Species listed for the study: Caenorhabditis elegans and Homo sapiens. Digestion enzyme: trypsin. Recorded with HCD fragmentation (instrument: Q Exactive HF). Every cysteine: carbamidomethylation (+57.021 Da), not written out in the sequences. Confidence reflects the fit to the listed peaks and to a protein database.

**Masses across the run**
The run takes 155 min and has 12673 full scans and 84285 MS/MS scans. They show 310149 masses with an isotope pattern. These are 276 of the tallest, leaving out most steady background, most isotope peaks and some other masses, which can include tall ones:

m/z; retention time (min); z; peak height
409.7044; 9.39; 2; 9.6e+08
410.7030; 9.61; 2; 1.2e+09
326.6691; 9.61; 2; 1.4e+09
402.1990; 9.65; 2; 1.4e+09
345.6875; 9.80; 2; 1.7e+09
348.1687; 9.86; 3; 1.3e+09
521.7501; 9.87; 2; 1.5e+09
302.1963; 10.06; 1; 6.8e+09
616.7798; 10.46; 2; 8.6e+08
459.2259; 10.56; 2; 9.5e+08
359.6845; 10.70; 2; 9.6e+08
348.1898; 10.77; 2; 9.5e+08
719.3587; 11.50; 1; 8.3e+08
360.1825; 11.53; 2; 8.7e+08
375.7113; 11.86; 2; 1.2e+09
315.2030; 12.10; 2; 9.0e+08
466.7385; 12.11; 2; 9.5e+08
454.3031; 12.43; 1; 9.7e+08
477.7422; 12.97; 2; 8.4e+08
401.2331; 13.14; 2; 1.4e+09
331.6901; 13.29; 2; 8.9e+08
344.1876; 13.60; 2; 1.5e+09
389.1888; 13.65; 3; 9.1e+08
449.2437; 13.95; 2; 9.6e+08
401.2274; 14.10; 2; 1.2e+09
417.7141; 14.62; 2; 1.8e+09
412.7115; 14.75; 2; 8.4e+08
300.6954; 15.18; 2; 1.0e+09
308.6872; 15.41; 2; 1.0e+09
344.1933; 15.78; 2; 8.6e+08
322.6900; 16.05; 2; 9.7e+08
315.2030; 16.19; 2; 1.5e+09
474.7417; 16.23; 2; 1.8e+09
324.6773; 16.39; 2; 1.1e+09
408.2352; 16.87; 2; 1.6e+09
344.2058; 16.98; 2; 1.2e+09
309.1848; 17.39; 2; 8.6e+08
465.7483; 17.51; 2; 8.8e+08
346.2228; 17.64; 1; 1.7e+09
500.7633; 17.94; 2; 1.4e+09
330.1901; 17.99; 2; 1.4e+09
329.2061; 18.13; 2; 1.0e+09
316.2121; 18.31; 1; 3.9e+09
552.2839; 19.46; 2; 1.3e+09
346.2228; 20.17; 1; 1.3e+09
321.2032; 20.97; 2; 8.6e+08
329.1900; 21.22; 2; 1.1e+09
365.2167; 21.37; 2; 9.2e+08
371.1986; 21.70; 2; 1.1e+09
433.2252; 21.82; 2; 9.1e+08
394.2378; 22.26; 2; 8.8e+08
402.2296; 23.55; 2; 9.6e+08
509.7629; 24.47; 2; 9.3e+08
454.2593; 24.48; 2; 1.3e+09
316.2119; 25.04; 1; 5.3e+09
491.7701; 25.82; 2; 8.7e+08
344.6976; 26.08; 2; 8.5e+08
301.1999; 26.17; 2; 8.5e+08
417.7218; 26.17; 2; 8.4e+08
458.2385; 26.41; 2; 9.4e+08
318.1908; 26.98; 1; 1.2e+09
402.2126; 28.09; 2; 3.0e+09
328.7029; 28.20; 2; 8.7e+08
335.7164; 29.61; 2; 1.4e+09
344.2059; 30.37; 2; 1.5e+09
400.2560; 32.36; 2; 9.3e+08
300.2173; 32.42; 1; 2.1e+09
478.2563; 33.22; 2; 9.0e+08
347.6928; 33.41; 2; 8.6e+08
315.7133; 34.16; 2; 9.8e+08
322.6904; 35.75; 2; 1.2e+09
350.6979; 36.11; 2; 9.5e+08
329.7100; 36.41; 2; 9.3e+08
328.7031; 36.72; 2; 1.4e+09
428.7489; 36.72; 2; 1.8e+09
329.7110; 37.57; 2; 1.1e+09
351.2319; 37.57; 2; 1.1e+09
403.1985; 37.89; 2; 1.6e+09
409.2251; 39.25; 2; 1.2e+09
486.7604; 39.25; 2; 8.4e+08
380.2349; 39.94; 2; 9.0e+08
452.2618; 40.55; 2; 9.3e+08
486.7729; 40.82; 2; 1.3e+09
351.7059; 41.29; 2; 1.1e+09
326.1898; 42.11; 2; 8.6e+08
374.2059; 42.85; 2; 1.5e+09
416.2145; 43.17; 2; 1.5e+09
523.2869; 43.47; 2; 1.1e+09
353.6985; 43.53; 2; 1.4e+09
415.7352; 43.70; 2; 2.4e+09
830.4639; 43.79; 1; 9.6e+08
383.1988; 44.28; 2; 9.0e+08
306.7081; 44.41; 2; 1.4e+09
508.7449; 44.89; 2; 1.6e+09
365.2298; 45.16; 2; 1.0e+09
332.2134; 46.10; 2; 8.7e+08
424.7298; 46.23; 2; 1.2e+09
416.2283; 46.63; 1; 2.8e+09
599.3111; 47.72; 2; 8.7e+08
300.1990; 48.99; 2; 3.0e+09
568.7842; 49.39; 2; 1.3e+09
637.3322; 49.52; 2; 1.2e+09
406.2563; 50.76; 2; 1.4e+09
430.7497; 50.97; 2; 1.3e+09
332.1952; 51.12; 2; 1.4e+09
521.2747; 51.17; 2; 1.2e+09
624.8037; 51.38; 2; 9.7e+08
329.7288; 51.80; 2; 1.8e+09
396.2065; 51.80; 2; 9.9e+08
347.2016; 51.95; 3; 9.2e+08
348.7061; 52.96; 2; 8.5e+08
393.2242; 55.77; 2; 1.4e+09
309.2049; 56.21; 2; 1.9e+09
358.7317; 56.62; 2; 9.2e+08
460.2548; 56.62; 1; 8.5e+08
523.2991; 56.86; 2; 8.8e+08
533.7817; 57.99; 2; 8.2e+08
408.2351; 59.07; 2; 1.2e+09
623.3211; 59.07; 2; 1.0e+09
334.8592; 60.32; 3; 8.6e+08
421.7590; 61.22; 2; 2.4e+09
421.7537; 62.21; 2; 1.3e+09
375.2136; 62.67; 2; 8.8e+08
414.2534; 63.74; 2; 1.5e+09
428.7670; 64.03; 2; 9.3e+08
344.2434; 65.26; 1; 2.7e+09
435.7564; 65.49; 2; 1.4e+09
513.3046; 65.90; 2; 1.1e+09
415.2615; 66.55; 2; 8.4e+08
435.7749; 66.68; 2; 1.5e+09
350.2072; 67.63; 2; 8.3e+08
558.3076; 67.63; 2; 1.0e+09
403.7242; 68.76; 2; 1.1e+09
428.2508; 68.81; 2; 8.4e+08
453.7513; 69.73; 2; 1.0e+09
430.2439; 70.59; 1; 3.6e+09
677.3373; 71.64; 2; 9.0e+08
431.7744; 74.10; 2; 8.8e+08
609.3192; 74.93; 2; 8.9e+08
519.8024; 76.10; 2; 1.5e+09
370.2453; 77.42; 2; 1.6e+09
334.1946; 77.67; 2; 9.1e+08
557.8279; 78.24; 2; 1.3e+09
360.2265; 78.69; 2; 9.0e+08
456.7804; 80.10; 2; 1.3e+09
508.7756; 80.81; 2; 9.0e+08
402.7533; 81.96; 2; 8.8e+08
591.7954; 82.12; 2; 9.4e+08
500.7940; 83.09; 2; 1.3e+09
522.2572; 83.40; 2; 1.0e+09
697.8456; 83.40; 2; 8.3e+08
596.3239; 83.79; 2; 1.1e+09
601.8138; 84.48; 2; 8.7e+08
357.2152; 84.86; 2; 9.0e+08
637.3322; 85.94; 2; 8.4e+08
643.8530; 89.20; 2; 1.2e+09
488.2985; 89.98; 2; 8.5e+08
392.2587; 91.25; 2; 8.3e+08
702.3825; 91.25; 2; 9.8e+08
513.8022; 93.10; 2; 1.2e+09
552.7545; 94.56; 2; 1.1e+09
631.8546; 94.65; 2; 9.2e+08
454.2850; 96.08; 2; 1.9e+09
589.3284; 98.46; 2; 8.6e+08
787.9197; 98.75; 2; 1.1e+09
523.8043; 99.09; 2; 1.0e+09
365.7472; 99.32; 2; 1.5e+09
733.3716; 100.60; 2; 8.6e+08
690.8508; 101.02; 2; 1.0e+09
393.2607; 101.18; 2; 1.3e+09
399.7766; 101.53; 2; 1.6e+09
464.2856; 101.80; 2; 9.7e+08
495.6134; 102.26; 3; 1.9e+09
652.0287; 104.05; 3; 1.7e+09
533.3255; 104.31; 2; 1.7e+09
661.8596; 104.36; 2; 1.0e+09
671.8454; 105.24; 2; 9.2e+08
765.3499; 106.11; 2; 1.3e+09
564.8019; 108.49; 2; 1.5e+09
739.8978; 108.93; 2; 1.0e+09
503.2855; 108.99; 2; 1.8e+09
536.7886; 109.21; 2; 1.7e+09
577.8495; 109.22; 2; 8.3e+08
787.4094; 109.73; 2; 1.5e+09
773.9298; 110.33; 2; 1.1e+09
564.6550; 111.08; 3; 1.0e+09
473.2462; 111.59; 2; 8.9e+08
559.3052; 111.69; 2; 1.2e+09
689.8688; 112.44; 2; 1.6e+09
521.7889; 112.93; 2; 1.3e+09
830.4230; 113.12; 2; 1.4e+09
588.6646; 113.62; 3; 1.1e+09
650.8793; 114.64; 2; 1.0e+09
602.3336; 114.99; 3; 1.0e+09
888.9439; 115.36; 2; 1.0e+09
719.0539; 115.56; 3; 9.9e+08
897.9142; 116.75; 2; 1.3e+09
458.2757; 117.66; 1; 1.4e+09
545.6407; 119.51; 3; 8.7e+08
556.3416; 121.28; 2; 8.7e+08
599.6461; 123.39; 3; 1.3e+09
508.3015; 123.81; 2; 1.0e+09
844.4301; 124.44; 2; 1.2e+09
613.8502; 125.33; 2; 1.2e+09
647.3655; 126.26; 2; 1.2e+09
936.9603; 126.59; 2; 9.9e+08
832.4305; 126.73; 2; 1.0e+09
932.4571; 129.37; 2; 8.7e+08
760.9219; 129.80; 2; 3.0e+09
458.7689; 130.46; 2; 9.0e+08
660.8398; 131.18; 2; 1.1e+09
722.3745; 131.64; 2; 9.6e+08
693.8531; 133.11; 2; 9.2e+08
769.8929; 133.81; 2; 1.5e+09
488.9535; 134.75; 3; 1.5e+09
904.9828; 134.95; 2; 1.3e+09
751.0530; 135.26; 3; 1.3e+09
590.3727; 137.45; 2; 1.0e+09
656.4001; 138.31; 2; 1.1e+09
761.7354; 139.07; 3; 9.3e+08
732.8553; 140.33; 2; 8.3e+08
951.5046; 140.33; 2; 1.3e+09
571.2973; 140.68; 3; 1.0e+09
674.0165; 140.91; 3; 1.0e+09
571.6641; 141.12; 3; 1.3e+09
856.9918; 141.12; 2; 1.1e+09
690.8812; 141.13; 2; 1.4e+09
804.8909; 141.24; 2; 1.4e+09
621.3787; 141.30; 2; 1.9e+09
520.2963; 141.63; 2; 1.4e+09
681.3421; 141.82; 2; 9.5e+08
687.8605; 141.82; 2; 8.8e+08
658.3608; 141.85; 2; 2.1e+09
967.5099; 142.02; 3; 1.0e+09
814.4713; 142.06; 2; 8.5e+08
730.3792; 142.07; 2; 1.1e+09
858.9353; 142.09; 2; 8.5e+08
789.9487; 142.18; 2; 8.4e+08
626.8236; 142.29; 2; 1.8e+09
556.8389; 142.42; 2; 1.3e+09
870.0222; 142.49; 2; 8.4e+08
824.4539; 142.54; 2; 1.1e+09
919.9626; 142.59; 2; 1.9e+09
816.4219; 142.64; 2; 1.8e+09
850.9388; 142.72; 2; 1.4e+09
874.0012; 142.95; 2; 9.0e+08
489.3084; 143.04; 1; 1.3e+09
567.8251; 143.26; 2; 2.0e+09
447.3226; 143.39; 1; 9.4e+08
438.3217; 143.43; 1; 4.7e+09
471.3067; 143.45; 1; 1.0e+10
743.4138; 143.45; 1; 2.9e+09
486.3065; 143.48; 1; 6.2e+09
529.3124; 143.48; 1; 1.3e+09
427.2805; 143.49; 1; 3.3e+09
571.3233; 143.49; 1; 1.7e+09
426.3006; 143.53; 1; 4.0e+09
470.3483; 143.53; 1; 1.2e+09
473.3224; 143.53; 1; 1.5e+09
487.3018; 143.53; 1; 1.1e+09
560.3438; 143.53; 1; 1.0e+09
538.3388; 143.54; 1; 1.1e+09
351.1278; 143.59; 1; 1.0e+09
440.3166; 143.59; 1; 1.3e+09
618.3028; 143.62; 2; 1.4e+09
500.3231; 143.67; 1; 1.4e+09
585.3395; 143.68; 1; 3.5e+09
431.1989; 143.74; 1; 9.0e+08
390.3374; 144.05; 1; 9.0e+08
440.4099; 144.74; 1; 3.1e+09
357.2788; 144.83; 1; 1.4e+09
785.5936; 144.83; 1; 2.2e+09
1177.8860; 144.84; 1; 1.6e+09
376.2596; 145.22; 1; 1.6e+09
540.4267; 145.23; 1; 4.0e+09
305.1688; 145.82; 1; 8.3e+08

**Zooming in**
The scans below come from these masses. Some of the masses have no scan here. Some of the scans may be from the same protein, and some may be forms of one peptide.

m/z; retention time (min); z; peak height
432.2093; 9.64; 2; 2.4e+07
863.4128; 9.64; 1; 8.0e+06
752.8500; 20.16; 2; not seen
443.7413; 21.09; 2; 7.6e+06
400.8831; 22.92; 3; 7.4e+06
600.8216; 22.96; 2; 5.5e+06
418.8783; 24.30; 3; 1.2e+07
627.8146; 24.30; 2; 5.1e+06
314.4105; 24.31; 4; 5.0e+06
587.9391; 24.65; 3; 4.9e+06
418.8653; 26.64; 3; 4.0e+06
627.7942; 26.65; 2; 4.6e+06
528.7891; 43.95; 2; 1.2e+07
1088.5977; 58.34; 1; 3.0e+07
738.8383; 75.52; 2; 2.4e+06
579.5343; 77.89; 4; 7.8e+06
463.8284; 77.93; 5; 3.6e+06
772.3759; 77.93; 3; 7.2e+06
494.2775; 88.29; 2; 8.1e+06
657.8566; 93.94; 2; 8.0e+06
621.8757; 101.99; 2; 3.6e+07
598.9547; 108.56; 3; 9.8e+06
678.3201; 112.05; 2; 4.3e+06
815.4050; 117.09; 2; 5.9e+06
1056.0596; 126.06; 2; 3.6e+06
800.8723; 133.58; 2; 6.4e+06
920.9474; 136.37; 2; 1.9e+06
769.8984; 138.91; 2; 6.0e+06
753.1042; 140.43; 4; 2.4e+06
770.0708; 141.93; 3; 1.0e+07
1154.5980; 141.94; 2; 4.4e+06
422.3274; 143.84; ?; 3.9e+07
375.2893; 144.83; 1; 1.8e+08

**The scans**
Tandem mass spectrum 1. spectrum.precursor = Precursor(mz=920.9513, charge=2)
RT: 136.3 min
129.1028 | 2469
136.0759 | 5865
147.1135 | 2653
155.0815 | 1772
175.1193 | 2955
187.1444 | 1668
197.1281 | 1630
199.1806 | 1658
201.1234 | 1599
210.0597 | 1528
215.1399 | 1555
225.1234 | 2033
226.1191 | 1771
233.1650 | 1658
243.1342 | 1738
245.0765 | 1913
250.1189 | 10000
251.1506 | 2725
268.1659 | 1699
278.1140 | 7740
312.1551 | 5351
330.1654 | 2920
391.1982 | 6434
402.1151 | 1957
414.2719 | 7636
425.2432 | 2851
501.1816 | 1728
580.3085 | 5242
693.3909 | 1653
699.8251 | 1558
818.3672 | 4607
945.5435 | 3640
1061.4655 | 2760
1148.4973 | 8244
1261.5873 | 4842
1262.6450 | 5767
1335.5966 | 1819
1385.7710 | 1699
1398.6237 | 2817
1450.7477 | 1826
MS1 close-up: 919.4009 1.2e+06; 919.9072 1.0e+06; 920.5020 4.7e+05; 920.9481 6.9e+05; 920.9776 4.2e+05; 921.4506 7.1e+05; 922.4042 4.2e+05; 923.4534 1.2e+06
Fragment matches: 175.1193 (y1+) | 201.1234 (int(LS)) | 215.1399 (a2+) | 225.1234 (b2-H2O+) | 243.1342 (b2+) | 251.1506 (int(LH)) | 312.1551 (b3-H2O+) | 330.1654 (b3+) | 391.1982 (y3+) | 425.2432 (b4-H2O+) | 580.3085 (b5+) | 693.3909 (b6+) | 699.8251 (y12++) | 818.3672 (y7+) | 1061.4655 (y9+) | 1148.4973 (y10+) | 1261.5873 (y11+) | 1398.6237 (y12+)
Possible peptides:
#1 (+42.01)-SLSLHLSGWPENSESR (0.99)
Protein: Sodium-dependent high-affinity dicarboxylate transporter 3 (nac-3, Q21339)

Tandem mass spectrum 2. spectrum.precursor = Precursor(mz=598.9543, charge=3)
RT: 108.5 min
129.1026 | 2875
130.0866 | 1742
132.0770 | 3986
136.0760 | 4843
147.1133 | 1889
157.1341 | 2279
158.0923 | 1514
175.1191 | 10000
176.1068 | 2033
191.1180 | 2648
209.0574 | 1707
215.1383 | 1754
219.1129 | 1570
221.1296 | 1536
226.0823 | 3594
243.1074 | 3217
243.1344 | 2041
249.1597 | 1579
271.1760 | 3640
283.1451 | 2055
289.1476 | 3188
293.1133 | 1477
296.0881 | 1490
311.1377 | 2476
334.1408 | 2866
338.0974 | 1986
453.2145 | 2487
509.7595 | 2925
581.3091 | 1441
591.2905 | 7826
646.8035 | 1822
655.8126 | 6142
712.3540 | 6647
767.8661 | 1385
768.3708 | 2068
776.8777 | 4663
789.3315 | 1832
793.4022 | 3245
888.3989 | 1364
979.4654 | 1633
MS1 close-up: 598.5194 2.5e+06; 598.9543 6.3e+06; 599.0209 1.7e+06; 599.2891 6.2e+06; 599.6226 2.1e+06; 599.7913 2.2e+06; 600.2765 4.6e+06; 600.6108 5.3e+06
Fragment matches: 136.0760 (imm(Y)) | 158.0923 (y1-NH3+) | 175.1191 (y1+) | 215.1383 (int(EL-CO)) | 226.0823 (b2-NH3+) | 243.1074 (b2+) | 243.1344 (int(EL)) | 289.1476 (y4++) | 293.1133 (int(EY)) | 453.2145 (y7++) | 509.7595 (y8++) | 591.2905 (y9++) | 646.8035 (y10-H2O++) | 655.8126 (y10++) | 712.3540 (y11++) | 767.8661 (y12-H2O++) | 768.3708 (y12-H2O++ 13C) | 776.8777 (y12++) | 789.3315 (y6-NH3+) | 888.3989 (y7-NH3+)
Possible peptides:
#1 NQELEYIVNDMRDR (0.99)
Protein: Myosin-11 (nmy-1, Q20641)

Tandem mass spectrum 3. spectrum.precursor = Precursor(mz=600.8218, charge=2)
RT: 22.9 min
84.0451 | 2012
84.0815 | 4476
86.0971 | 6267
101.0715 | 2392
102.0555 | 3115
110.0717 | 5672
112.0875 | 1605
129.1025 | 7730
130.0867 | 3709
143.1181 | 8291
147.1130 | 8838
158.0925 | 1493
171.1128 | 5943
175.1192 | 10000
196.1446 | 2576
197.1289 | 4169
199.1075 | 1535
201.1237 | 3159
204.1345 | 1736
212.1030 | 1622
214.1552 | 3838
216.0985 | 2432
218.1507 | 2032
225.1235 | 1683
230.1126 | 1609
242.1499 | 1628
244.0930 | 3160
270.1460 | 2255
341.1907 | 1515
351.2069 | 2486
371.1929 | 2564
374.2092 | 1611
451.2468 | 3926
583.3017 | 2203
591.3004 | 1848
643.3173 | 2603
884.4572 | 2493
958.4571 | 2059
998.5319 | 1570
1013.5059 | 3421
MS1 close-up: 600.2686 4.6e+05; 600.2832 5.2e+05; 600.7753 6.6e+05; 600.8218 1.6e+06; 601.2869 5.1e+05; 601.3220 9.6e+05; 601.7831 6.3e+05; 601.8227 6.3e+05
Fragment matches: 84.0451 (imm(E-H2O)) | 86.0971 (imm(L/I)) | 101.0715 (imm(Q)) | 102.0555 (imm(E)) | 112.0875 (imm(R-NH3)) | 143.1181 (a2+) | 158.0925 (y1-NH3+) | 171.1128 (b2+) | 175.1192 (y1+) | 351.2069 (y5++) | 371.1929 (b4+) | 451.2468 (y7++) | 884.4572 (y7-NH3+) | 1013.5059 (y8-NH3+)
Possible peptides:
#1 AVEAEREQLR (0.99)
Protein: Myosin-11 (nmy-1, Q20641)

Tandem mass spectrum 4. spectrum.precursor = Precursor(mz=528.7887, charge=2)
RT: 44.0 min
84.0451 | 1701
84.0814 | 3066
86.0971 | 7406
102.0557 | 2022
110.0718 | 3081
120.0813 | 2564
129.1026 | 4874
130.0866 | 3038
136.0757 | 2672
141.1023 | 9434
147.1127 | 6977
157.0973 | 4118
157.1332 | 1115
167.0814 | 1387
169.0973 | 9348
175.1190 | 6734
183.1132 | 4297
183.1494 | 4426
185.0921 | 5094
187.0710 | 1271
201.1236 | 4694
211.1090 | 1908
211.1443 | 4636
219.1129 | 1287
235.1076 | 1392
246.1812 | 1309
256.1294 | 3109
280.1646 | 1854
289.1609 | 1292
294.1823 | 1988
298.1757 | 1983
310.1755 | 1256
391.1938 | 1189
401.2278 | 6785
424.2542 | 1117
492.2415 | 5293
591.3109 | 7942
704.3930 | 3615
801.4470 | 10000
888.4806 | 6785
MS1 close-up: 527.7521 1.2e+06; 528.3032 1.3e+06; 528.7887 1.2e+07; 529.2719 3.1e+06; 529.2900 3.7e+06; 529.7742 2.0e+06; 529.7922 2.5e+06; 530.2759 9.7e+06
Fragment matches: 84.0451 (imm(E-H2O)) | 86.0971 (imm(L/I)) | 102.0557 (imm(E)) | 141.1023 (a2+) | 157.0973 (int(PS-CO)) | 167.0814 (int(PS-H2O)) | 169.0973 (b2+) | 175.1190 (y1+) | 183.1132 (int(VT-H2O)) | 183.1494 (int(PL-CO)) | 185.0921 (int(PS)) | 201.1236 (int(VT)) | 211.1443 (int(PL)) | 256.1294 (b3+) | 280.1646 (int(SPL-H2O)) | 298.1757 (int(SPL)) | 391.1938 (y3+) | 401.2278 (y7++) | 492.2415 (y4+) | 591.3109 (y5+) | 704.3930 (y6+) | 801.4470 (y7+) | 888.4806 (y8+)
Possible peptides:
#1 APSPLVTSER (0.99)
Protein: K+/Cl-Cotransporter (kcc-1, S6FWN4)

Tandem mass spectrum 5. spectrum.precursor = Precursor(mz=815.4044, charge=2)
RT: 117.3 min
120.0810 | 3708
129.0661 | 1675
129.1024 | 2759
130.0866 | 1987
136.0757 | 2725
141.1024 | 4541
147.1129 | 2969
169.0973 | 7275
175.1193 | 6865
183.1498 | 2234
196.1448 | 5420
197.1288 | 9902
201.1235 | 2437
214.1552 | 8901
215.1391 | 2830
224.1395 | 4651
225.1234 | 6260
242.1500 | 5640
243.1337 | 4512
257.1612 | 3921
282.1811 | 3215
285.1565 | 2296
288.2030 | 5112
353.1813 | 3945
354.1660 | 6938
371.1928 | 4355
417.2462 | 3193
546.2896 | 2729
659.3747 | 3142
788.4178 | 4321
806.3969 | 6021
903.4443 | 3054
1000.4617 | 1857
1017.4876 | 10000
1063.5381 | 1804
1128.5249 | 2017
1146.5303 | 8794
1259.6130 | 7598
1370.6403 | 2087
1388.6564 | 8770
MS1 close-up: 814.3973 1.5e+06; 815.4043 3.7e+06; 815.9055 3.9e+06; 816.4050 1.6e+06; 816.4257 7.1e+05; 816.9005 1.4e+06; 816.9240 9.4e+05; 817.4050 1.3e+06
Fragment matches: 175.1193 (y1+) | 214.1552 (a2+) | 215.1391 (int(LE-CO)) | 224.1395 (b2-H2O+) | 225.1234 (b2-NH3+) | 242.1500 (b2+) | 243.1337 (int(LE)) | 288.2030 (y2+) | 353.1813 (b3-H2O+) | 354.1660 (b3-NH3+) | 371.1928 (b3+) | 417.2462 (y3+) | 546.2896 (y4+) | 659.3747 (y5+) | 788.4178 (y6+) | 806.3969 (prec-H2O++) | 903.4443 (y7+) | 1000.4617 (y8-NH3+) | 1017.4876 (y8+) | 1128.5249 (y9-H2O+) | 1146.5303 (y9+) | 1259.6130 (y10+) | 1370.6403 (y11-H2O+) | 1388.6564 (y11+)
Possible peptides:
#1 QLELENDELEELR (0.99)
Protein: Myosin-11 (nmy-1, Q20641)

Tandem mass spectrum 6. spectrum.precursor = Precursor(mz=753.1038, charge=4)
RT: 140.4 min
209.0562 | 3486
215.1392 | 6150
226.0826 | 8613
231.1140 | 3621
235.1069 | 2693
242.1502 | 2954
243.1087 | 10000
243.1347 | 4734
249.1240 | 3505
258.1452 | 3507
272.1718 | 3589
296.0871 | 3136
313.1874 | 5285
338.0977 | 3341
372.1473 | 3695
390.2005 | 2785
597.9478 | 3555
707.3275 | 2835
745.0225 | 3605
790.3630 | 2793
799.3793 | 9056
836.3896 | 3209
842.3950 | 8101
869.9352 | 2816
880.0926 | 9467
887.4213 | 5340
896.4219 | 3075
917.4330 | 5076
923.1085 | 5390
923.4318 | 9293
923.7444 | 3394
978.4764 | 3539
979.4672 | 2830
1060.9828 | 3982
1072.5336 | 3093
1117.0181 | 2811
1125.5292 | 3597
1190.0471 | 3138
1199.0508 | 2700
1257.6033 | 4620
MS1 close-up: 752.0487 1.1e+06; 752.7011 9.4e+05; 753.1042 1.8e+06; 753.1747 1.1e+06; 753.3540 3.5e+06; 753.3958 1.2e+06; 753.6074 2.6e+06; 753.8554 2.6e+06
Against scan 2, this peptide measures about 1214.55 Da heavier. Recurring here: that scan's b2+. Moved by the same mass, divided by the ion's charge: scan 2's y4++ to 896.4219 (y14++ here), y8++ to 1117.0181 (y18++ here).
Fragment matches: 215.1392 (int(EL-CO)) | 226.0826 (b2-NH3+) | 243.1087 (b2+) | 243.1347 (int(EL)) | 258.1452 (y2-H2O+) | 372.1473 (b3+) | 390.2005 (y3+) | 597.9478 (y14+++) | 707.3275 (y17+++) | 745.0225 (y18+++) | 799.3793 (y19+++) | 842.3950 (y20+++) | 880.0926 (y21+++) | 887.4213 (y14-H2O++) | 896.4219 (y14++) | 923.1085 (y22+++) | 1117.0181 (y18++) | 1190.0471 (y19-NH3++)
Possible peptides:
#1 NQELEYIVNDMRDRLSEEEQQNEK (0.90)
Protein: Myosin-11 (nmy-1, Q20641)

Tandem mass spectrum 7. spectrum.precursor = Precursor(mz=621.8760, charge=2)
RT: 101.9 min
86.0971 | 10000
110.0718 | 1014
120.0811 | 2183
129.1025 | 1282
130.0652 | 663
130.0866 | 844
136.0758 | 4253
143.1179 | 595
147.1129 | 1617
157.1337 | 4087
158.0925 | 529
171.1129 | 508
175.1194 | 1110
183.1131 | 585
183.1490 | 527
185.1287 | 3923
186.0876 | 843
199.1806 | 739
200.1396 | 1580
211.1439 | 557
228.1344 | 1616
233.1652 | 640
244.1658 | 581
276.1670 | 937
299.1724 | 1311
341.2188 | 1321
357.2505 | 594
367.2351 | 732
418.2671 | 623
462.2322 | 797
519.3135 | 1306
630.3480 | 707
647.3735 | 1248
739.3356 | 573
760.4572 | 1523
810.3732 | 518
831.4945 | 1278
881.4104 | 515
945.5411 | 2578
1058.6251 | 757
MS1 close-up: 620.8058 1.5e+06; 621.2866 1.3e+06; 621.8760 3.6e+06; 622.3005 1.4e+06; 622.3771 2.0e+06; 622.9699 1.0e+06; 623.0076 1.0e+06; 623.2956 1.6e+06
Fragment matches: 86.0971 (imm(L/I)) | 129.1025 (y1-H2O+) | 130.0866 (y1-NH3+) | 147.1129 (y1+) | 157.1337 (a2+) | 158.0925 (int(NA-CO)) | 185.1287 (b2+) | 186.0876 (int(NA)) | 200.1396 (int(IN-CO)) | 228.1344 (int(IN)) | 299.1724 (int(INA)) | 341.2188 (int(LIN)) | 418.2671 (y4+) | 519.3135 (y5+) | 630.3480 (y6-NH3+) | 647.3735 (y6+) | 760.4572 (y7+) | 831.4945 (y8+) | 945.5411 (y9+) | 1058.6251 (y10+)
Possible peptides:
#1 ALINAIQTGTIK (0.99)
Protein: Carboxypeptidase (ctsa-2, Q94269)

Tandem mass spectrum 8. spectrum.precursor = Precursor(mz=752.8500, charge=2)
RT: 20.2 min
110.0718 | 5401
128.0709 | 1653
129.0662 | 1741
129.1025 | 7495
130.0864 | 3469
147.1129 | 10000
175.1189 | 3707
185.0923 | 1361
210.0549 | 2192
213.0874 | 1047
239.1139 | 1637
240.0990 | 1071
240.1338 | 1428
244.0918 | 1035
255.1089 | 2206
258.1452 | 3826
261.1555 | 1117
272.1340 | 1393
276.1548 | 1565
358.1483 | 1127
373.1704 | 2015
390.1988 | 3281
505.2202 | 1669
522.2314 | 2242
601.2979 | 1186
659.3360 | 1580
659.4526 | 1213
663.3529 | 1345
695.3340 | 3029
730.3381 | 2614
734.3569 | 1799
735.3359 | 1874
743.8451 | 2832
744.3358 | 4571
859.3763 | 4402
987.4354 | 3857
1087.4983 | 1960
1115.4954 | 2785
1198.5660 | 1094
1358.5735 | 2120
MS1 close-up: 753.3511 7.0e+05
Fragment matches: 129.1025 (y1-H2O+) | 130.0864 (y1-NH3+) | 147.1129 (y1+) | 244.0918 (int(NE)) | 255.1089 (b2-NH3+) | 258.1452 (y2-H2O+) | 272.1340 (b2+) | 276.1548 (y2+) | 373.1704 (y3-NH3+) | 390.1988 (y3+) | 601.2979 (b5+) | 695.3340 (y11++) | 730.3381 (b6+) | 743.8451 (prec-H2O++) | 744.3358 (prec-NH3++) | 859.3763 (b7+) | 987.4354 (b8+) | 1087.4983 (a9+) | 1115.4954 (b9+) | 1358.5735 (b11+)
Possible peptides:
#1 DRLSEEEQQNEK (0.99)
Protein: Myosin-11 (nmy-1, Q20641)

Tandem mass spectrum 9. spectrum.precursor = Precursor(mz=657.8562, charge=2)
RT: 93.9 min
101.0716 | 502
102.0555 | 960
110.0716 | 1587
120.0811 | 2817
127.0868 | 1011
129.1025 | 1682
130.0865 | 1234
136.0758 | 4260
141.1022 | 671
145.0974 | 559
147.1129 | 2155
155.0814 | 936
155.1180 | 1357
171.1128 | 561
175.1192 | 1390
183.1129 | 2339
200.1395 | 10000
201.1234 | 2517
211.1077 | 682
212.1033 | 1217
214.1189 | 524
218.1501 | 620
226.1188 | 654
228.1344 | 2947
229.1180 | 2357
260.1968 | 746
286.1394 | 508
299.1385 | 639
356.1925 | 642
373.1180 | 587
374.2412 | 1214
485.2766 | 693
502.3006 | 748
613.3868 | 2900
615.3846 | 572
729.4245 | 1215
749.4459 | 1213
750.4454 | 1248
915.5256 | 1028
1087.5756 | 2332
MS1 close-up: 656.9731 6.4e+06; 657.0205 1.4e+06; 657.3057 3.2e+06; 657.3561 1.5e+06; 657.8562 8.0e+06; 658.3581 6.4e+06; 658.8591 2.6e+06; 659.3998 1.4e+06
Fragment matches: 101.0716 (imm(Q)) | 129.1025 (y1-H2O+) | 130.0865 (y1-NH3+) | 147.1129 (y1+) | 171.1128 (int(LG)) | 200.1395 (a2+) | 211.1077 (b2-NH3+) | 214.1189 (int(VN)) | 228.1344 (b2+) | 260.1968 (y2+) | 286.1394 (int(LGD)) | 356.1925 (int(NLQ)) | 374.2412 (y3+) | 485.2766 (y4-NH3+) | 502.3006 (y4+) | 615.3846 (y5+) | 729.4245 (y6+) | 915.5256 (y8+) | 1087.5756 (y10+)
Possible peptides:
#1 NLGDSVNLQNLK (0.99)
Protein: Receptor L-domain domain-containing protein (irld-3, P91205)

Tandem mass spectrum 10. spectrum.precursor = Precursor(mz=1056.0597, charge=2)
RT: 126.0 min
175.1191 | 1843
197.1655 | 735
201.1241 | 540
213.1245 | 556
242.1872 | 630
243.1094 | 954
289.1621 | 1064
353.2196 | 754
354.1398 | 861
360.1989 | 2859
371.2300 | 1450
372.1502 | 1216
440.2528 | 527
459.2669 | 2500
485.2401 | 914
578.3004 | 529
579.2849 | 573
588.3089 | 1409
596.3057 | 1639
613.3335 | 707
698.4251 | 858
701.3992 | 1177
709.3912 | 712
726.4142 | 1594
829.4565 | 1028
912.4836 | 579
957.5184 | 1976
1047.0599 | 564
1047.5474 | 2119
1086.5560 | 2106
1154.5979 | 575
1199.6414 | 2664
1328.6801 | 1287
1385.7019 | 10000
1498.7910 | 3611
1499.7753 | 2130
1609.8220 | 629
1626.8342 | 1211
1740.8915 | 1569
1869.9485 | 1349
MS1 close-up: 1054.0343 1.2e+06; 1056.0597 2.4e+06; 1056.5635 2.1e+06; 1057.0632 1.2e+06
Fragment matches: 175.1191 (y1+) | 242.1872 (b2+) | 243.1094 (int(NQ)) | 289.1621 (y2+) | 353.2196 (b3-H2O+) | 354.1398 (int(ENQ-H2O)) | 360.1989 (y3+) | 371.2300 (b3+) | 372.1502 (int(ENQ)) | 459.2669 (y4+) | 485.2401 (int(IENQ)) | 588.3089 (y5+) | 596.3057 (b5-NH3+) | 613.3335 (b5+) | 698.4251 (a6+) | 701.3992 (y6+) | 709.3912 (b6-NH3+) | 726.4142 (b6+) | 829.4565 (y7+) | 912.4836 (b8+) | 957.5184 (y8+) | 1047.0599 (prec-H2O++) | 1047.5474 (prec-NH3++) | 1086.5560 (y9+) | 1154.5979 (b10+) | 1199.6414 (y10+) | 1328.6801 (y11+) | 1385.7019 (y12+) | 1498.7910 (y13+) | 1609.8220 (y14-NH3+) | 1626.8342 (y14+) | 1740.8915 (y15+) | 1869.9485 (y16+)
Possible peptides:
#1 KIENQIGELEQQLEVANR (0.98)
Protein: Myosin-11 (nmy-1, Q20641)

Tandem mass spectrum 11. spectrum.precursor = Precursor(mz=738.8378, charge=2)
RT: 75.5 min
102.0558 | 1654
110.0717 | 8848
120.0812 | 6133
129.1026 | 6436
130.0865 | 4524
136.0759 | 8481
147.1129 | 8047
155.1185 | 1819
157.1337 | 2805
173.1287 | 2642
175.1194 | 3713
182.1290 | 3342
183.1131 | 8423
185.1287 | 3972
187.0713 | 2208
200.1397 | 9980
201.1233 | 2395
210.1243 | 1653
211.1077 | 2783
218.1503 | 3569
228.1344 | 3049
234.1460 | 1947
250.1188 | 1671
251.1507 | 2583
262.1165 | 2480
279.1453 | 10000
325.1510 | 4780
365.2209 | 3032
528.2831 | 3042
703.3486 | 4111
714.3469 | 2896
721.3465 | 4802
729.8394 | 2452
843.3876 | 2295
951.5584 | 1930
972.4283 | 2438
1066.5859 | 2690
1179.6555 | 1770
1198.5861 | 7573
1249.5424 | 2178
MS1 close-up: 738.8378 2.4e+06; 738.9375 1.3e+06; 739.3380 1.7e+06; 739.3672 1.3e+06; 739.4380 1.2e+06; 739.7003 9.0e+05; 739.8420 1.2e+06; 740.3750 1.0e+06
Fragment matches: 102.0558 (imm(E)) | 120.0812 (imm(F)) | 129.1026 (y1-H2O+) | 130.0865 (y1-NH3+) | 136.0759 (imm(Y)) | 147.1129 (y1+) | 187.0713 (int(EG)) | 200.1397 (a2+) | 201.1233 (y2-NH3+) | 210.1243 (b2-H2O+) | 211.1077 (b2-NH3+) | 218.1503 (y2+) | 228.1344 (b2+) | 325.1510 (b3-NH3+) | 365.2209 (y3+) | 528.2831 (y4+) | 714.3469 (y6+) | 843.3876 (y7+) | 972.4283 (y8+) | 1249.5424 (y10+)
Possible peptides:
#1 QVNYEEGEYFAK (0.99)
Protein: Ras-related protein rab-39 (rab-39, Q18969)

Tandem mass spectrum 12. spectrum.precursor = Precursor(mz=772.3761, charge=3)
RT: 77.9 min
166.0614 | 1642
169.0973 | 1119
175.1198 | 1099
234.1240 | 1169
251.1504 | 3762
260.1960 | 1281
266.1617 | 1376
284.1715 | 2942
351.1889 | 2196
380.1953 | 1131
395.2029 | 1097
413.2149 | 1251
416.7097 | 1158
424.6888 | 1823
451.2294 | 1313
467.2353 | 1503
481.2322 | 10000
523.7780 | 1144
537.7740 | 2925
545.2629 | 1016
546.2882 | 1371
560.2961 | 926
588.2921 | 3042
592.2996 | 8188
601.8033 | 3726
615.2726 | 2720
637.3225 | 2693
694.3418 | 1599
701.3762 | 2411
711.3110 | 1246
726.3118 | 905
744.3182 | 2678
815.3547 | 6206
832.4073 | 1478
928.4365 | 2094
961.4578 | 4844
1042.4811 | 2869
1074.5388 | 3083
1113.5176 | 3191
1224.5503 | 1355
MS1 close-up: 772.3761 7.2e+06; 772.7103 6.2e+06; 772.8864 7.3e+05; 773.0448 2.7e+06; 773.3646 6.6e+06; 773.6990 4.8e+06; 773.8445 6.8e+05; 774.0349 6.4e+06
Fragment matches: 251.1504 (b2+) | 266.1617 (y2-H2O+) | 284.1715 (y2+) | 351.1889 (b6++) | 380.1953 (b3+) | 395.2029 (y3-H2O+) | 413.2149 (y3+) | 416.7097 (b7++) | 451.2294 (b4+) | 481.2322 (b8++) | 537.7740 (b9++) | 560.2961 (a5+) | 588.2921 (b5+) | 601.8033 (b10++) | 615.2726 (y5+) | 637.3225 (b11++) | 694.3418 (b12++) | 701.3762 (b6+) | 726.3118 (y6-H2O+) | 744.3182 (y6+) | 815.3547 (y7+) | 832.4073 (b7+) | 928.4365 (y8+) | 961.4578 (b8+) | 1042.4811 (y9+) | 1074.5388 (b9+) | 1113.5176 (y10+) | 1224.5503 (y11-NH3+)
Possible peptides:
#1 IHEAHLMEIQANLAESDEHK (0.99)
Protein: Myosin-11 (nmy-1, Q20641)

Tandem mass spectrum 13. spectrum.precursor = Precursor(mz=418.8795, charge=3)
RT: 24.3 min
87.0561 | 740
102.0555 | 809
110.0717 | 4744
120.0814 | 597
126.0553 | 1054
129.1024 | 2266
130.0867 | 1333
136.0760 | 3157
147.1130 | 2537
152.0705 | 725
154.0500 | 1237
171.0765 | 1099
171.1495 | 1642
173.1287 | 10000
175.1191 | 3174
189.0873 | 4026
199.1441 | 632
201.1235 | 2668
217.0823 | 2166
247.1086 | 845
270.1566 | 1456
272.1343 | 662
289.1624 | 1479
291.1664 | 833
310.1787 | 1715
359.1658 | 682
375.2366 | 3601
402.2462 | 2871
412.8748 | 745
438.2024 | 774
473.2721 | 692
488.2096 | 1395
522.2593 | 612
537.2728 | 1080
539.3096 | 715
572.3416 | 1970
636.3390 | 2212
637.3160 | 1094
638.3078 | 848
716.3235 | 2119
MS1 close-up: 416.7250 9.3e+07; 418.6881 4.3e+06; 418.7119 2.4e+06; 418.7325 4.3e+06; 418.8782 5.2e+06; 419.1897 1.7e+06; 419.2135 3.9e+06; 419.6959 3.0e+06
Fragment matches: 87.0561 (imm(N)) | 102.0555 (imm(E)) | 110.0717 (imm(H)) | 175.1191 (y1+) | 270.1566 (y4++) | 272.1343 (y2-NH3+) | 289.1624 (y2+) | 359.1658 (b3+) | 402.2462 (y3+) | 412.8748 (prec-H2O+++) | 488.2096 (b4+) | 539.3096 (y4+) | 716.3235 (b6+)
Possible peptides:
#1 SRDELDHLNR (0.99)
Protein: Myosin-11 (nmy-1, Q20641)

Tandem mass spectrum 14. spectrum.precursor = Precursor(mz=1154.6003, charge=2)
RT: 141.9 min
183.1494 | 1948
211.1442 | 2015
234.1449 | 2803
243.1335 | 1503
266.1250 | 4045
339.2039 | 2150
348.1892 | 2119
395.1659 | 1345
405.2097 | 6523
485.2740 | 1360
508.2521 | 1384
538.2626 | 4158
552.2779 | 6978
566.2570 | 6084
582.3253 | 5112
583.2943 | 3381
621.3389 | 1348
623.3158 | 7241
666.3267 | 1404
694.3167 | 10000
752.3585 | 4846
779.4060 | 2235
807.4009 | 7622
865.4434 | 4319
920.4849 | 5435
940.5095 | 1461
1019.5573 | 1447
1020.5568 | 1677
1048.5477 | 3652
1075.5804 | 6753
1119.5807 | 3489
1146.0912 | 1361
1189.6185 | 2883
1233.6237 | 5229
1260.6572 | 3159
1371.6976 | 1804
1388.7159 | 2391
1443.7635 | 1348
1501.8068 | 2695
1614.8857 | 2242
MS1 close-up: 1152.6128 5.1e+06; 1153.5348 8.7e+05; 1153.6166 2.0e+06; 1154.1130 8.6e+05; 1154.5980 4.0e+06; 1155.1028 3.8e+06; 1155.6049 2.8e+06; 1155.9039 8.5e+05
Fragment matches: 183.1494 (int(PI-CO)) | 211.1442 (int(PI)) | 234.1449 (y2+) | 243.1335 (int(EL)) | 266.1250 (int(HQ)) | 348.1892 (y3+) | 395.1659 (int(EHQ)) | 405.2097 (y4+) | 508.2521 (int(LEHQ)) | 538.2626 (a5+) | 552.2779 (y5+) | 566.2570 (b5+) | 623.3158 (y6+) | 694.3167 (b6+) | 752.3585 (y7+) | 779.4060 (a7+) | 807.4009 (b7+) | 865.4434 (y8+) | 920.4849 (b8+) | 940.5095 (y17++) | 1048.5477 (b9+) | 1075.5804 (y10+) | 1119.5807 (b10+) | 1146.0912 (prec-NH3++) | 1189.6185 (y11+) | 1233.6237 (b11+) | 1260.6572 (y12+) | 1371.6976 (y13-NH3+) | 1388.7159 (y13+) | 1443.7635 (b13+) | 1501.8068 (y14+) | 1614.8857 (y15+)
Possible peptides:
#1 GELEHQLLQANPILEAFGNSK (0.99)
Protein: Myosin-11 (nmy-1, Q20641)

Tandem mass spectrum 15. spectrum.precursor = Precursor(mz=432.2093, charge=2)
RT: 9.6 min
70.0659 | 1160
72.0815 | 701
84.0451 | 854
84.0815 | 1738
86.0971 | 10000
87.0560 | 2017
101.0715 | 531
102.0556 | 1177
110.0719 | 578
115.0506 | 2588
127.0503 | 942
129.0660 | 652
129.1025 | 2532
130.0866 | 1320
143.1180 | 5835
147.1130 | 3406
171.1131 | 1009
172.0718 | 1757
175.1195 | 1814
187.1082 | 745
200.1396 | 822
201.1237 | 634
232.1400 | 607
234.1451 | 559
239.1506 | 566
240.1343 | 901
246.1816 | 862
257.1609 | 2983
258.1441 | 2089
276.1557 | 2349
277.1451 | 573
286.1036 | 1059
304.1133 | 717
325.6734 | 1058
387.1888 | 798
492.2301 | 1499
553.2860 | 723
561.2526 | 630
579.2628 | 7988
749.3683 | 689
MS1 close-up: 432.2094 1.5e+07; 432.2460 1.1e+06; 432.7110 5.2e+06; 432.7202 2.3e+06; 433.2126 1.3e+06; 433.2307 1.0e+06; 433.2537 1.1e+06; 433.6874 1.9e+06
Fragment matches: 84.0451 (imm(E-H2O)) | 84.0815 (imm(K-NH3)) | 86.0971 (imm(L/I)) | 87.0560 (a2+) | 102.0556 (imm(E)) | 115.0506 (b2+) | 129.1025 (y1-H2O+) | 130.0866 (y1-NH3+) | 143.1180 (int(GI-CO)) | 147.1130 (y1+) | 171.1131 (int(GI)) | 172.0718 (b3+) | 201.1237 (int(IS)) | 258.1441 (y2-H2O+) | 276.1557 (y2+) | 286.1036 (int(SSE-H2O)) | 304.1133 (int(SSE)) | 387.1888 (y3-H2O+) | 492.2301 (y4+) | 561.2526 (y5-H2O+) | 579.2628 (y5+) | 749.3683 (y7+)
Possible peptides:
#1 GGGISSEEK (0.99)
Protein: Myosin-11 (nmy-1, Q20641)

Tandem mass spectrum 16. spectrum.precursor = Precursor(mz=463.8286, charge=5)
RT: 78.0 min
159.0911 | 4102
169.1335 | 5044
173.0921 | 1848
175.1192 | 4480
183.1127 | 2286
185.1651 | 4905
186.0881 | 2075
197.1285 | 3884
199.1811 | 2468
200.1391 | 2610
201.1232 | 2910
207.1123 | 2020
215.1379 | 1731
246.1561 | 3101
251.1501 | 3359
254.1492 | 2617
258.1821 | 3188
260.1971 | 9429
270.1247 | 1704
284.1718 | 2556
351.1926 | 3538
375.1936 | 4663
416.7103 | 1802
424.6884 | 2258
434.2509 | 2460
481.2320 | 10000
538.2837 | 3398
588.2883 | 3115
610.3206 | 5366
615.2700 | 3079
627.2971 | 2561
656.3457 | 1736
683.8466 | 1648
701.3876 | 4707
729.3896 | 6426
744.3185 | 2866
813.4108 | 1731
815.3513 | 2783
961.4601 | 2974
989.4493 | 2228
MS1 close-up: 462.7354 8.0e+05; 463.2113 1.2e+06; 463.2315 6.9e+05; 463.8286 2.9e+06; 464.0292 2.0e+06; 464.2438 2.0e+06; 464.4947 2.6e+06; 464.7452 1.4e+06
The same neutral mass as scan 12, at another charge and at about the same time. The peaks in common include that scan's b6++, b7++, b8+, b8++, y2+, y5+, y6+ and y7+.
Fragment matches: 207.1123 (y3++) | 251.1501 (b2+) | 284.1718 (y2+) | 351.1926 (b6++) | 416.7103 (b7++) | 481.2320 (b8++) | 588.2883 (b5+) | 615.2700 (y5+) | 744.3185 (y6+) | 815.3513 (y7+) | 961.4601 (b8+)
Possible peptides:
#1 IHEAHLMEIQANLAESDEHK (0.99)
Protein: Myosin-11 (nmy-1, Q20641)

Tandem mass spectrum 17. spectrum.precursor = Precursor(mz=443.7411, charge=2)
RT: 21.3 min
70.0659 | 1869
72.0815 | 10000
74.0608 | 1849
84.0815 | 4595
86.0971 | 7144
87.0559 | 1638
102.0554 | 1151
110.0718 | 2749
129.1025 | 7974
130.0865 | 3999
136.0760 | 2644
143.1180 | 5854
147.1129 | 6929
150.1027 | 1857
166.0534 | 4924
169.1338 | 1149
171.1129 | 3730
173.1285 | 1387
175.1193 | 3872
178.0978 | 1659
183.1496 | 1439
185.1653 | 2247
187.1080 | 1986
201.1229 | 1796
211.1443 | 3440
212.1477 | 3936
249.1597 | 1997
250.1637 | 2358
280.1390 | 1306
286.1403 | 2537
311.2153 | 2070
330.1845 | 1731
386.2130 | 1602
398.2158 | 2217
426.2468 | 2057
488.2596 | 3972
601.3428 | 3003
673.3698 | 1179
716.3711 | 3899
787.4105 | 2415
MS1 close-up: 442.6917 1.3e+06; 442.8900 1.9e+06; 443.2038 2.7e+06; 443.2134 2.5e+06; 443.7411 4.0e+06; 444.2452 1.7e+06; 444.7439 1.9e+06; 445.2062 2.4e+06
Fragment matches: 72.0815 (imm(V)) | 86.0971 (imm(L/I)) | 143.1180 (a2+) | 171.1129 (b2+) | 175.1193 (y1+) | 286.1403 (b3+) | 488.2596 (y4+) | 601.3428 (y5+) | 716.3711 (y6+) | 787.4105 (y7+)
Possible peptides:
#1 VADLGQQR (0.99)
Protein: Carboxypeptidase (ctsa-2, Q94269)

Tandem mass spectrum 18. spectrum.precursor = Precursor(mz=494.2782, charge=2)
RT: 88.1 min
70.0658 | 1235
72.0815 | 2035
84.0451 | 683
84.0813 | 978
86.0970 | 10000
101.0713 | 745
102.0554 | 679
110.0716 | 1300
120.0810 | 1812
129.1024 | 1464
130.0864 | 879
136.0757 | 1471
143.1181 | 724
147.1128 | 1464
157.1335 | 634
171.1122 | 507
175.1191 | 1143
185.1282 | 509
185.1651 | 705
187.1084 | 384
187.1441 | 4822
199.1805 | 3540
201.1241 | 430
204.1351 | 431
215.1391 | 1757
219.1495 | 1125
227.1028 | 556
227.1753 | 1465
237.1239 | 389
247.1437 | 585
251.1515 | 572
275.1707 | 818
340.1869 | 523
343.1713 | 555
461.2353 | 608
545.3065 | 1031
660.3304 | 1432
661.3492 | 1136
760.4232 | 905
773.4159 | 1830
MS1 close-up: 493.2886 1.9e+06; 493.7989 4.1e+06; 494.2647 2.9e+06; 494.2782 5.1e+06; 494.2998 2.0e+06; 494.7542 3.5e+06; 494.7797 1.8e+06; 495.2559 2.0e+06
Fragment matches: 84.0451 (imm(E-H2O)) | 86.0970 (imm(L/I)) | 101.0713 (imm(Q)) | 102.0554 (imm(E)) | 175.1191 (y1+) | 187.1441 (a2+) | 215.1391 (b2+) | 545.3065 (y4+) | 660.3304 (y5+) | 773.4159 (y6+)
Possible peptides:
#1 TLIDQLER (0.95)
Protein: Myosin-11 (nmy-1, Q20641)
Looks chimeric with: LLVSLGEAGK, charge 2, m/z 493.80; its peaks: 147.1128 (y1+) | 204.1351 (y2+) | 227.1753 (b2+) | 275.1707 (y3+) | 461.2353 (y5+) | 661.3492 (y7+) | 760.4232 (y8+)

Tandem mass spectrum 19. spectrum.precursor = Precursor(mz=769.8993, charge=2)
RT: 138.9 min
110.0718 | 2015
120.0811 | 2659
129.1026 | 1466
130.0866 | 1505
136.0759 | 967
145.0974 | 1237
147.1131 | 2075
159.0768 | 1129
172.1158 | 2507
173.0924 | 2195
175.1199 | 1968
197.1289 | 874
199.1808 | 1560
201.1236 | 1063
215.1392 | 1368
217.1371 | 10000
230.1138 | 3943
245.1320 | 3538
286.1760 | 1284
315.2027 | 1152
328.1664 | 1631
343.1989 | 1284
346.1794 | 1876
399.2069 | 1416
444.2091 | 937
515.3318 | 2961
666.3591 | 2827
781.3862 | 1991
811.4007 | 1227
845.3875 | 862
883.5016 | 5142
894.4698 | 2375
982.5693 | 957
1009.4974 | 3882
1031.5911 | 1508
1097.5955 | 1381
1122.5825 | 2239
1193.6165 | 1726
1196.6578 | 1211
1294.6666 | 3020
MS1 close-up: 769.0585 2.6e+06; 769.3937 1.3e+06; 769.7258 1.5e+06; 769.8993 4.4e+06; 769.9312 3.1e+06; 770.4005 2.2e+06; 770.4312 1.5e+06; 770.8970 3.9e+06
Fragment matches: 136.0759 (imm(Y)) | 145.0974 (int(TA-CO)) | 173.0924 (int(TA)) | 175.1199 (y1+) | 197.1289 (int(IT-H2O)) | 215.1392 (int(IT)) | 217.1371 (a2+) | 245.1320 (b2+) | 286.1760 (int(ITA)) | 328.1664 (b3-H2O+) | 346.1794 (b3+) | 399.2069 (b4-H2O+) | 444.2091 (int(IDTN)) | 666.3591 (y5+) | 781.3862 (y6+) | 894.4698 (y7+) | 1009.4974 (y8+) | 1122.5825 (y9+) | 1193.6165 (y10+) | 1294.6666 (y11+)
Possible peptides:
#1 MITALDIDTNLYR (0.99)
Protein: Myosin-11 (nmy-1, Q20641)
Looks chimeric with: TGAIVDVPVGDGLLGR, charge 2, m/z 769.93; its peaks: 159.0768 (b2+) | 230.1138 (b3+) | 343.1989 (b4+) | 515.3318 (y5+) | 883.5016 (y9+) | 982.5693 (y10+) | 1097.5955 (y11+)

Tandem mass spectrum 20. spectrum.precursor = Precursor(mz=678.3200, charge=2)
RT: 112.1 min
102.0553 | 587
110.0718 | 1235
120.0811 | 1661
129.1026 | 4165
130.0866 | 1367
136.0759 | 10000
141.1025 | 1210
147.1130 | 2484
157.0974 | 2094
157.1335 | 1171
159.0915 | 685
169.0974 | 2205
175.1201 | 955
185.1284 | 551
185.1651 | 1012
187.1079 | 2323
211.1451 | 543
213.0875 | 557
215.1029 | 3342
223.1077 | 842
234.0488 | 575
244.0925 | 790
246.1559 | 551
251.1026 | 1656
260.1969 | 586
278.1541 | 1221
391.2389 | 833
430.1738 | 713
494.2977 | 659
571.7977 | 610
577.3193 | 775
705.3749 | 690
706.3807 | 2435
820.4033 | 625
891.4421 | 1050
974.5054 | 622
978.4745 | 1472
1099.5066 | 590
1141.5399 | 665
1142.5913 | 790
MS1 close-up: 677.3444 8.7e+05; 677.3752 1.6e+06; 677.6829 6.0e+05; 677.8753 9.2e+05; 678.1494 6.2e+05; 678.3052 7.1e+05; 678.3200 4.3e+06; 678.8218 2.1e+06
Fragment matches: 129.1026 (y1-H2O+) | 130.0866 (y1-NH3+) | 136.0759 (imm(Y)) | 147.1130 (y1+) | 159.0915 (imm(W)) | 187.1079 (a2+) | 215.1029 (b2+) | 223.1077 (int(YS-CO)) | 244.0925 (int(DQ)) | 251.1026 (int(YS)) | 278.1541 (y2+) | 391.2389 (y3+) | 430.1738 (int(DQW)) | 577.3193 (y4+) | 705.3749 (y5+) | 820.4033 (y6+) | 891.4421 (y7+) | 978.4745 (y8+) | 1141.5399 (y9+)
Possible peptides:
#1 VDYSADQWLMK (0.99)
Protein: Myosin-11 (nmy-1, Q20641)

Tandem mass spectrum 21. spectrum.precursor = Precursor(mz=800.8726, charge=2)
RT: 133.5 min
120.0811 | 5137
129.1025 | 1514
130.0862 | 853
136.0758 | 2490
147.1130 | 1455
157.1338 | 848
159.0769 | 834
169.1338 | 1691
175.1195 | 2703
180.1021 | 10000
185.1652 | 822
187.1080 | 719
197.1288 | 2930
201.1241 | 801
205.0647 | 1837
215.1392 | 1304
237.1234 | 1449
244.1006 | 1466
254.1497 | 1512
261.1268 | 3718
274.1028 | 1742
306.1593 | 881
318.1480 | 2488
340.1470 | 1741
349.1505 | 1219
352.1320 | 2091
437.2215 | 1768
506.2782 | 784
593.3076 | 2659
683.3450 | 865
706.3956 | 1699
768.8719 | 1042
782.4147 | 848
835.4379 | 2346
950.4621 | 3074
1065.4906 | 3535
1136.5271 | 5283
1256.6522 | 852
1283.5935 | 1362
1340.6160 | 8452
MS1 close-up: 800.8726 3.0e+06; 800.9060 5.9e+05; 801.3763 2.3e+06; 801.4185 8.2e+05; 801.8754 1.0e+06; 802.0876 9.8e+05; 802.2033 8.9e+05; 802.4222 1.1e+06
Fragment matches: 120.0811 (imm(F)) | 175.1195 (y1+) | 197.1288 (b2-CH4SO+) | 201.1241 (int(IS)) | 205.0647 (int(M(+15.99)G)) | 254.1497 (b3-CH4SO+) | 261.1268 (b2+) | 306.1593 (y2+) | 318.1480 (b3+) | 352.1320 (int(M(+15.99)GF)) | 506.2782 (y4+) | 593.3076 (y5+) | 706.3956 (y6+) | 768.8719 (prec-CH4SO++) | 835.4379 (y7+) | 950.4621 (y8+) | 1065.4906 (y9+) | 1136.5271 (y10+) | 1283.5935 (y11+) | 1340.6160 (y12+)
Possible peptides:
#1 IM(+15.99)GFADDEISSIMR (0.99)
Protein: Myosin-11 (nmy-1, Q20641)

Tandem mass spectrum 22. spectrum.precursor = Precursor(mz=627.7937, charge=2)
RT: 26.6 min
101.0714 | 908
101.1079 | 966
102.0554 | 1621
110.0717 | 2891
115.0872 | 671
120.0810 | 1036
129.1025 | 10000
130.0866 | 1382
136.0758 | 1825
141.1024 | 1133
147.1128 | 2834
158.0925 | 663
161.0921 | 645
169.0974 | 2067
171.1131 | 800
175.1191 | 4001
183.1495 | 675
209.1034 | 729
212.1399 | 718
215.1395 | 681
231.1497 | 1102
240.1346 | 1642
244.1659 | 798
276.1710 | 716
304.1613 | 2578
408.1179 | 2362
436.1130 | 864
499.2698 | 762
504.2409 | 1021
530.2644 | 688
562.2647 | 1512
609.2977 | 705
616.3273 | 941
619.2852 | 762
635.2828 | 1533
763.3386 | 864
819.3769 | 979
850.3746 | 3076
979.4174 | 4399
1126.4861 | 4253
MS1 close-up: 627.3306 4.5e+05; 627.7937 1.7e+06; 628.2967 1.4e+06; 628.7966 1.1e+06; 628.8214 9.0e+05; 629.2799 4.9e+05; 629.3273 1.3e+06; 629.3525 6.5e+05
Fragment matches: 101.0714 (imm(Q)) | 101.1079 (a1+) | 102.0554 (imm(E)) | 120.0810 (imm(F)) | 158.0925 (y1-NH3+) | 175.1191 (y1+) | 276.1710 (b2+) | 304.1613 (y2+) | 504.2409 (y4+) | 619.2852 (prec-NH3++) | 635.2828 (y5+) | 763.3386 (y6+) | 850.3746 (y7+) | 979.4174 (y8+) | 1126.4861 (y9+)
Possible peptides:
#1 KFESQMAEER (0.99)
Protein: Myosin-11 (nmy-1, Q20641)

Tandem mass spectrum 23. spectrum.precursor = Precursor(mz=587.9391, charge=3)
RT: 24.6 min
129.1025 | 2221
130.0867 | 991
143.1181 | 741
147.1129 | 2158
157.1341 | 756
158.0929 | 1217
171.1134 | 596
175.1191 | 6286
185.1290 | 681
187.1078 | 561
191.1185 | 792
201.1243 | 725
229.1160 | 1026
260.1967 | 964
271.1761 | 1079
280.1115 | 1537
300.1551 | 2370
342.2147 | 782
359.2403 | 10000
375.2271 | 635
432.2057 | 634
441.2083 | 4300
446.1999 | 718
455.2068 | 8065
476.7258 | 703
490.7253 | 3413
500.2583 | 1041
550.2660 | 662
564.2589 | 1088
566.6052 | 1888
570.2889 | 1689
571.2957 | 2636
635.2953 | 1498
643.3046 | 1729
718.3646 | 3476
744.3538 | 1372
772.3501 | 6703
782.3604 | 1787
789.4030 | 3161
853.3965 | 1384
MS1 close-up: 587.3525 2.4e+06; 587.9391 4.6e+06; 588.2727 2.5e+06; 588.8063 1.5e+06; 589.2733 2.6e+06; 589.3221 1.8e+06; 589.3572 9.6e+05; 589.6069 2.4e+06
Fragment matches: 158.0929 (y1-NH3+) | 175.1191 (y1+) | 432.2057 (y3-H2O+) | 446.1999 (b7-H2O++) | 455.2068 (b7++) | 490.7253 (b8++) | 500.2583 (y4-CH4SO+) | 564.2589 (y4+) | 566.6052 (prec-CH4SO+++) | 571.2957 (y5-CH4SO+) | 635.2953 (y5+) | 643.3046 (b5+) | 718.3646 (y6-CH4SO+) | 744.3538 (a6+) | 772.3501 (b6+) | 782.3604 (y6+) | 789.4030 (y7-CH4SO+) | 853.3965 (y7+)
Possible peptides:
#1 VREEEEHAFANM(+15.99)QR (0.99)
Protein: Myosin-11 (nmy-1, Q20641)

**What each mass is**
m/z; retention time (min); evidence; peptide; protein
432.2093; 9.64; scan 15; GGGISSEEK; nmy-1
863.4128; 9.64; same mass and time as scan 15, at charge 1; GGGISSEEK; nmy-1
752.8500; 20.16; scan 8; DRLSEEEQQNEK; nmy-1
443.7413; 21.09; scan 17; VADLGQQR; ctsa-2
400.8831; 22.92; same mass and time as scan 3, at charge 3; AVEAEREQLR; nmy-1
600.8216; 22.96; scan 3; AVEAEREQLR; nmy-1
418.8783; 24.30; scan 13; SRDELDHLNR; nmy-1
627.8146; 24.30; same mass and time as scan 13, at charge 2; SRDELDHLNR; nmy-1
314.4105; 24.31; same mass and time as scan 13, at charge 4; SRDELDHLNR; nmy-1
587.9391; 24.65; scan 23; VREEEEHAFANM(+15.99)QR; nmy-1
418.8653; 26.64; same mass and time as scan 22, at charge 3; KFESQMAEER; nmy-1
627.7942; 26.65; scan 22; KFESQMAEER; nmy-1
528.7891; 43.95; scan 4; APSPLVTSER; kcc-1
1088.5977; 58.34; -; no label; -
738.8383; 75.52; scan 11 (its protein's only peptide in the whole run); QVNYEEGEYFAK; rab-39 (rests on one peptide)
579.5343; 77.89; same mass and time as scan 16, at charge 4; IHEAHLMEIQANLAESDEHK; nmy-1
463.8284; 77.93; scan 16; IHEAHLMEIQANLAESDEHK; nmy-1
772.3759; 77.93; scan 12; IHEAHLMEIQANLAESDEHK; nmy-1
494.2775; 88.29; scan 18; TLIDQLER; nmy-1
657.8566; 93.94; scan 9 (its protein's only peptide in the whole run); NLGDSVNLQNLK; irld-3 (rests on one peptide)
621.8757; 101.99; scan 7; ALINAIQTGTIK; ctsa-2
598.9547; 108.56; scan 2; NQELEYIVNDMRDR; nmy-1
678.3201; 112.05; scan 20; VDYSADQWLMK; nmy-1
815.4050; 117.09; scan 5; QLELENDELEELR; nmy-1
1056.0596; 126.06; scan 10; KIENQIGELEQQLEVANR; nmy-1
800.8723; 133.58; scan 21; IM(+15.99)GFADDEISSIMR; nmy-1
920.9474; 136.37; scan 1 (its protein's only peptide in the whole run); (+42.01)-SLSLHLSGWPENSESR; nac-3 (rests on one peptide)
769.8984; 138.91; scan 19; MITALDIDTNLYR; nmy-1
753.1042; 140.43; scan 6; NQELEYIVNDMRDRLSEEEQQNEK; nmy-1
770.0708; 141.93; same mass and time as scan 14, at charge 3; GELEHQLLQANPILEAFGNSK; nmy-1
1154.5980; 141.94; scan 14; GELEHQLLQANPILEAFGNSK; nmy-1
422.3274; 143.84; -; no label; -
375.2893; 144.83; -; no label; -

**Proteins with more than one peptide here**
- Scans 2, 3, 5, 6, 8, 10, 12, 13, 14, 15, 16, 18, 19, 20, 21, 22 and 23: 16 peptides of Myosin-11 (nmy-1, Q20641). These scans cover residues 219-239, 342-355, 587-597, 749-761, 916-939, 1255-1274, 1276-1307, 1449-1458, 1618-1635, 1681-1690, 1702-1714 and 1717-1725 of its 1963 residues.
- Scans 7 and 17: 2 peptides of Carboxypeptidase (ctsa-2, Q94269). These scans cover residues 830-837 and 1293-1304 of its 2314 residues.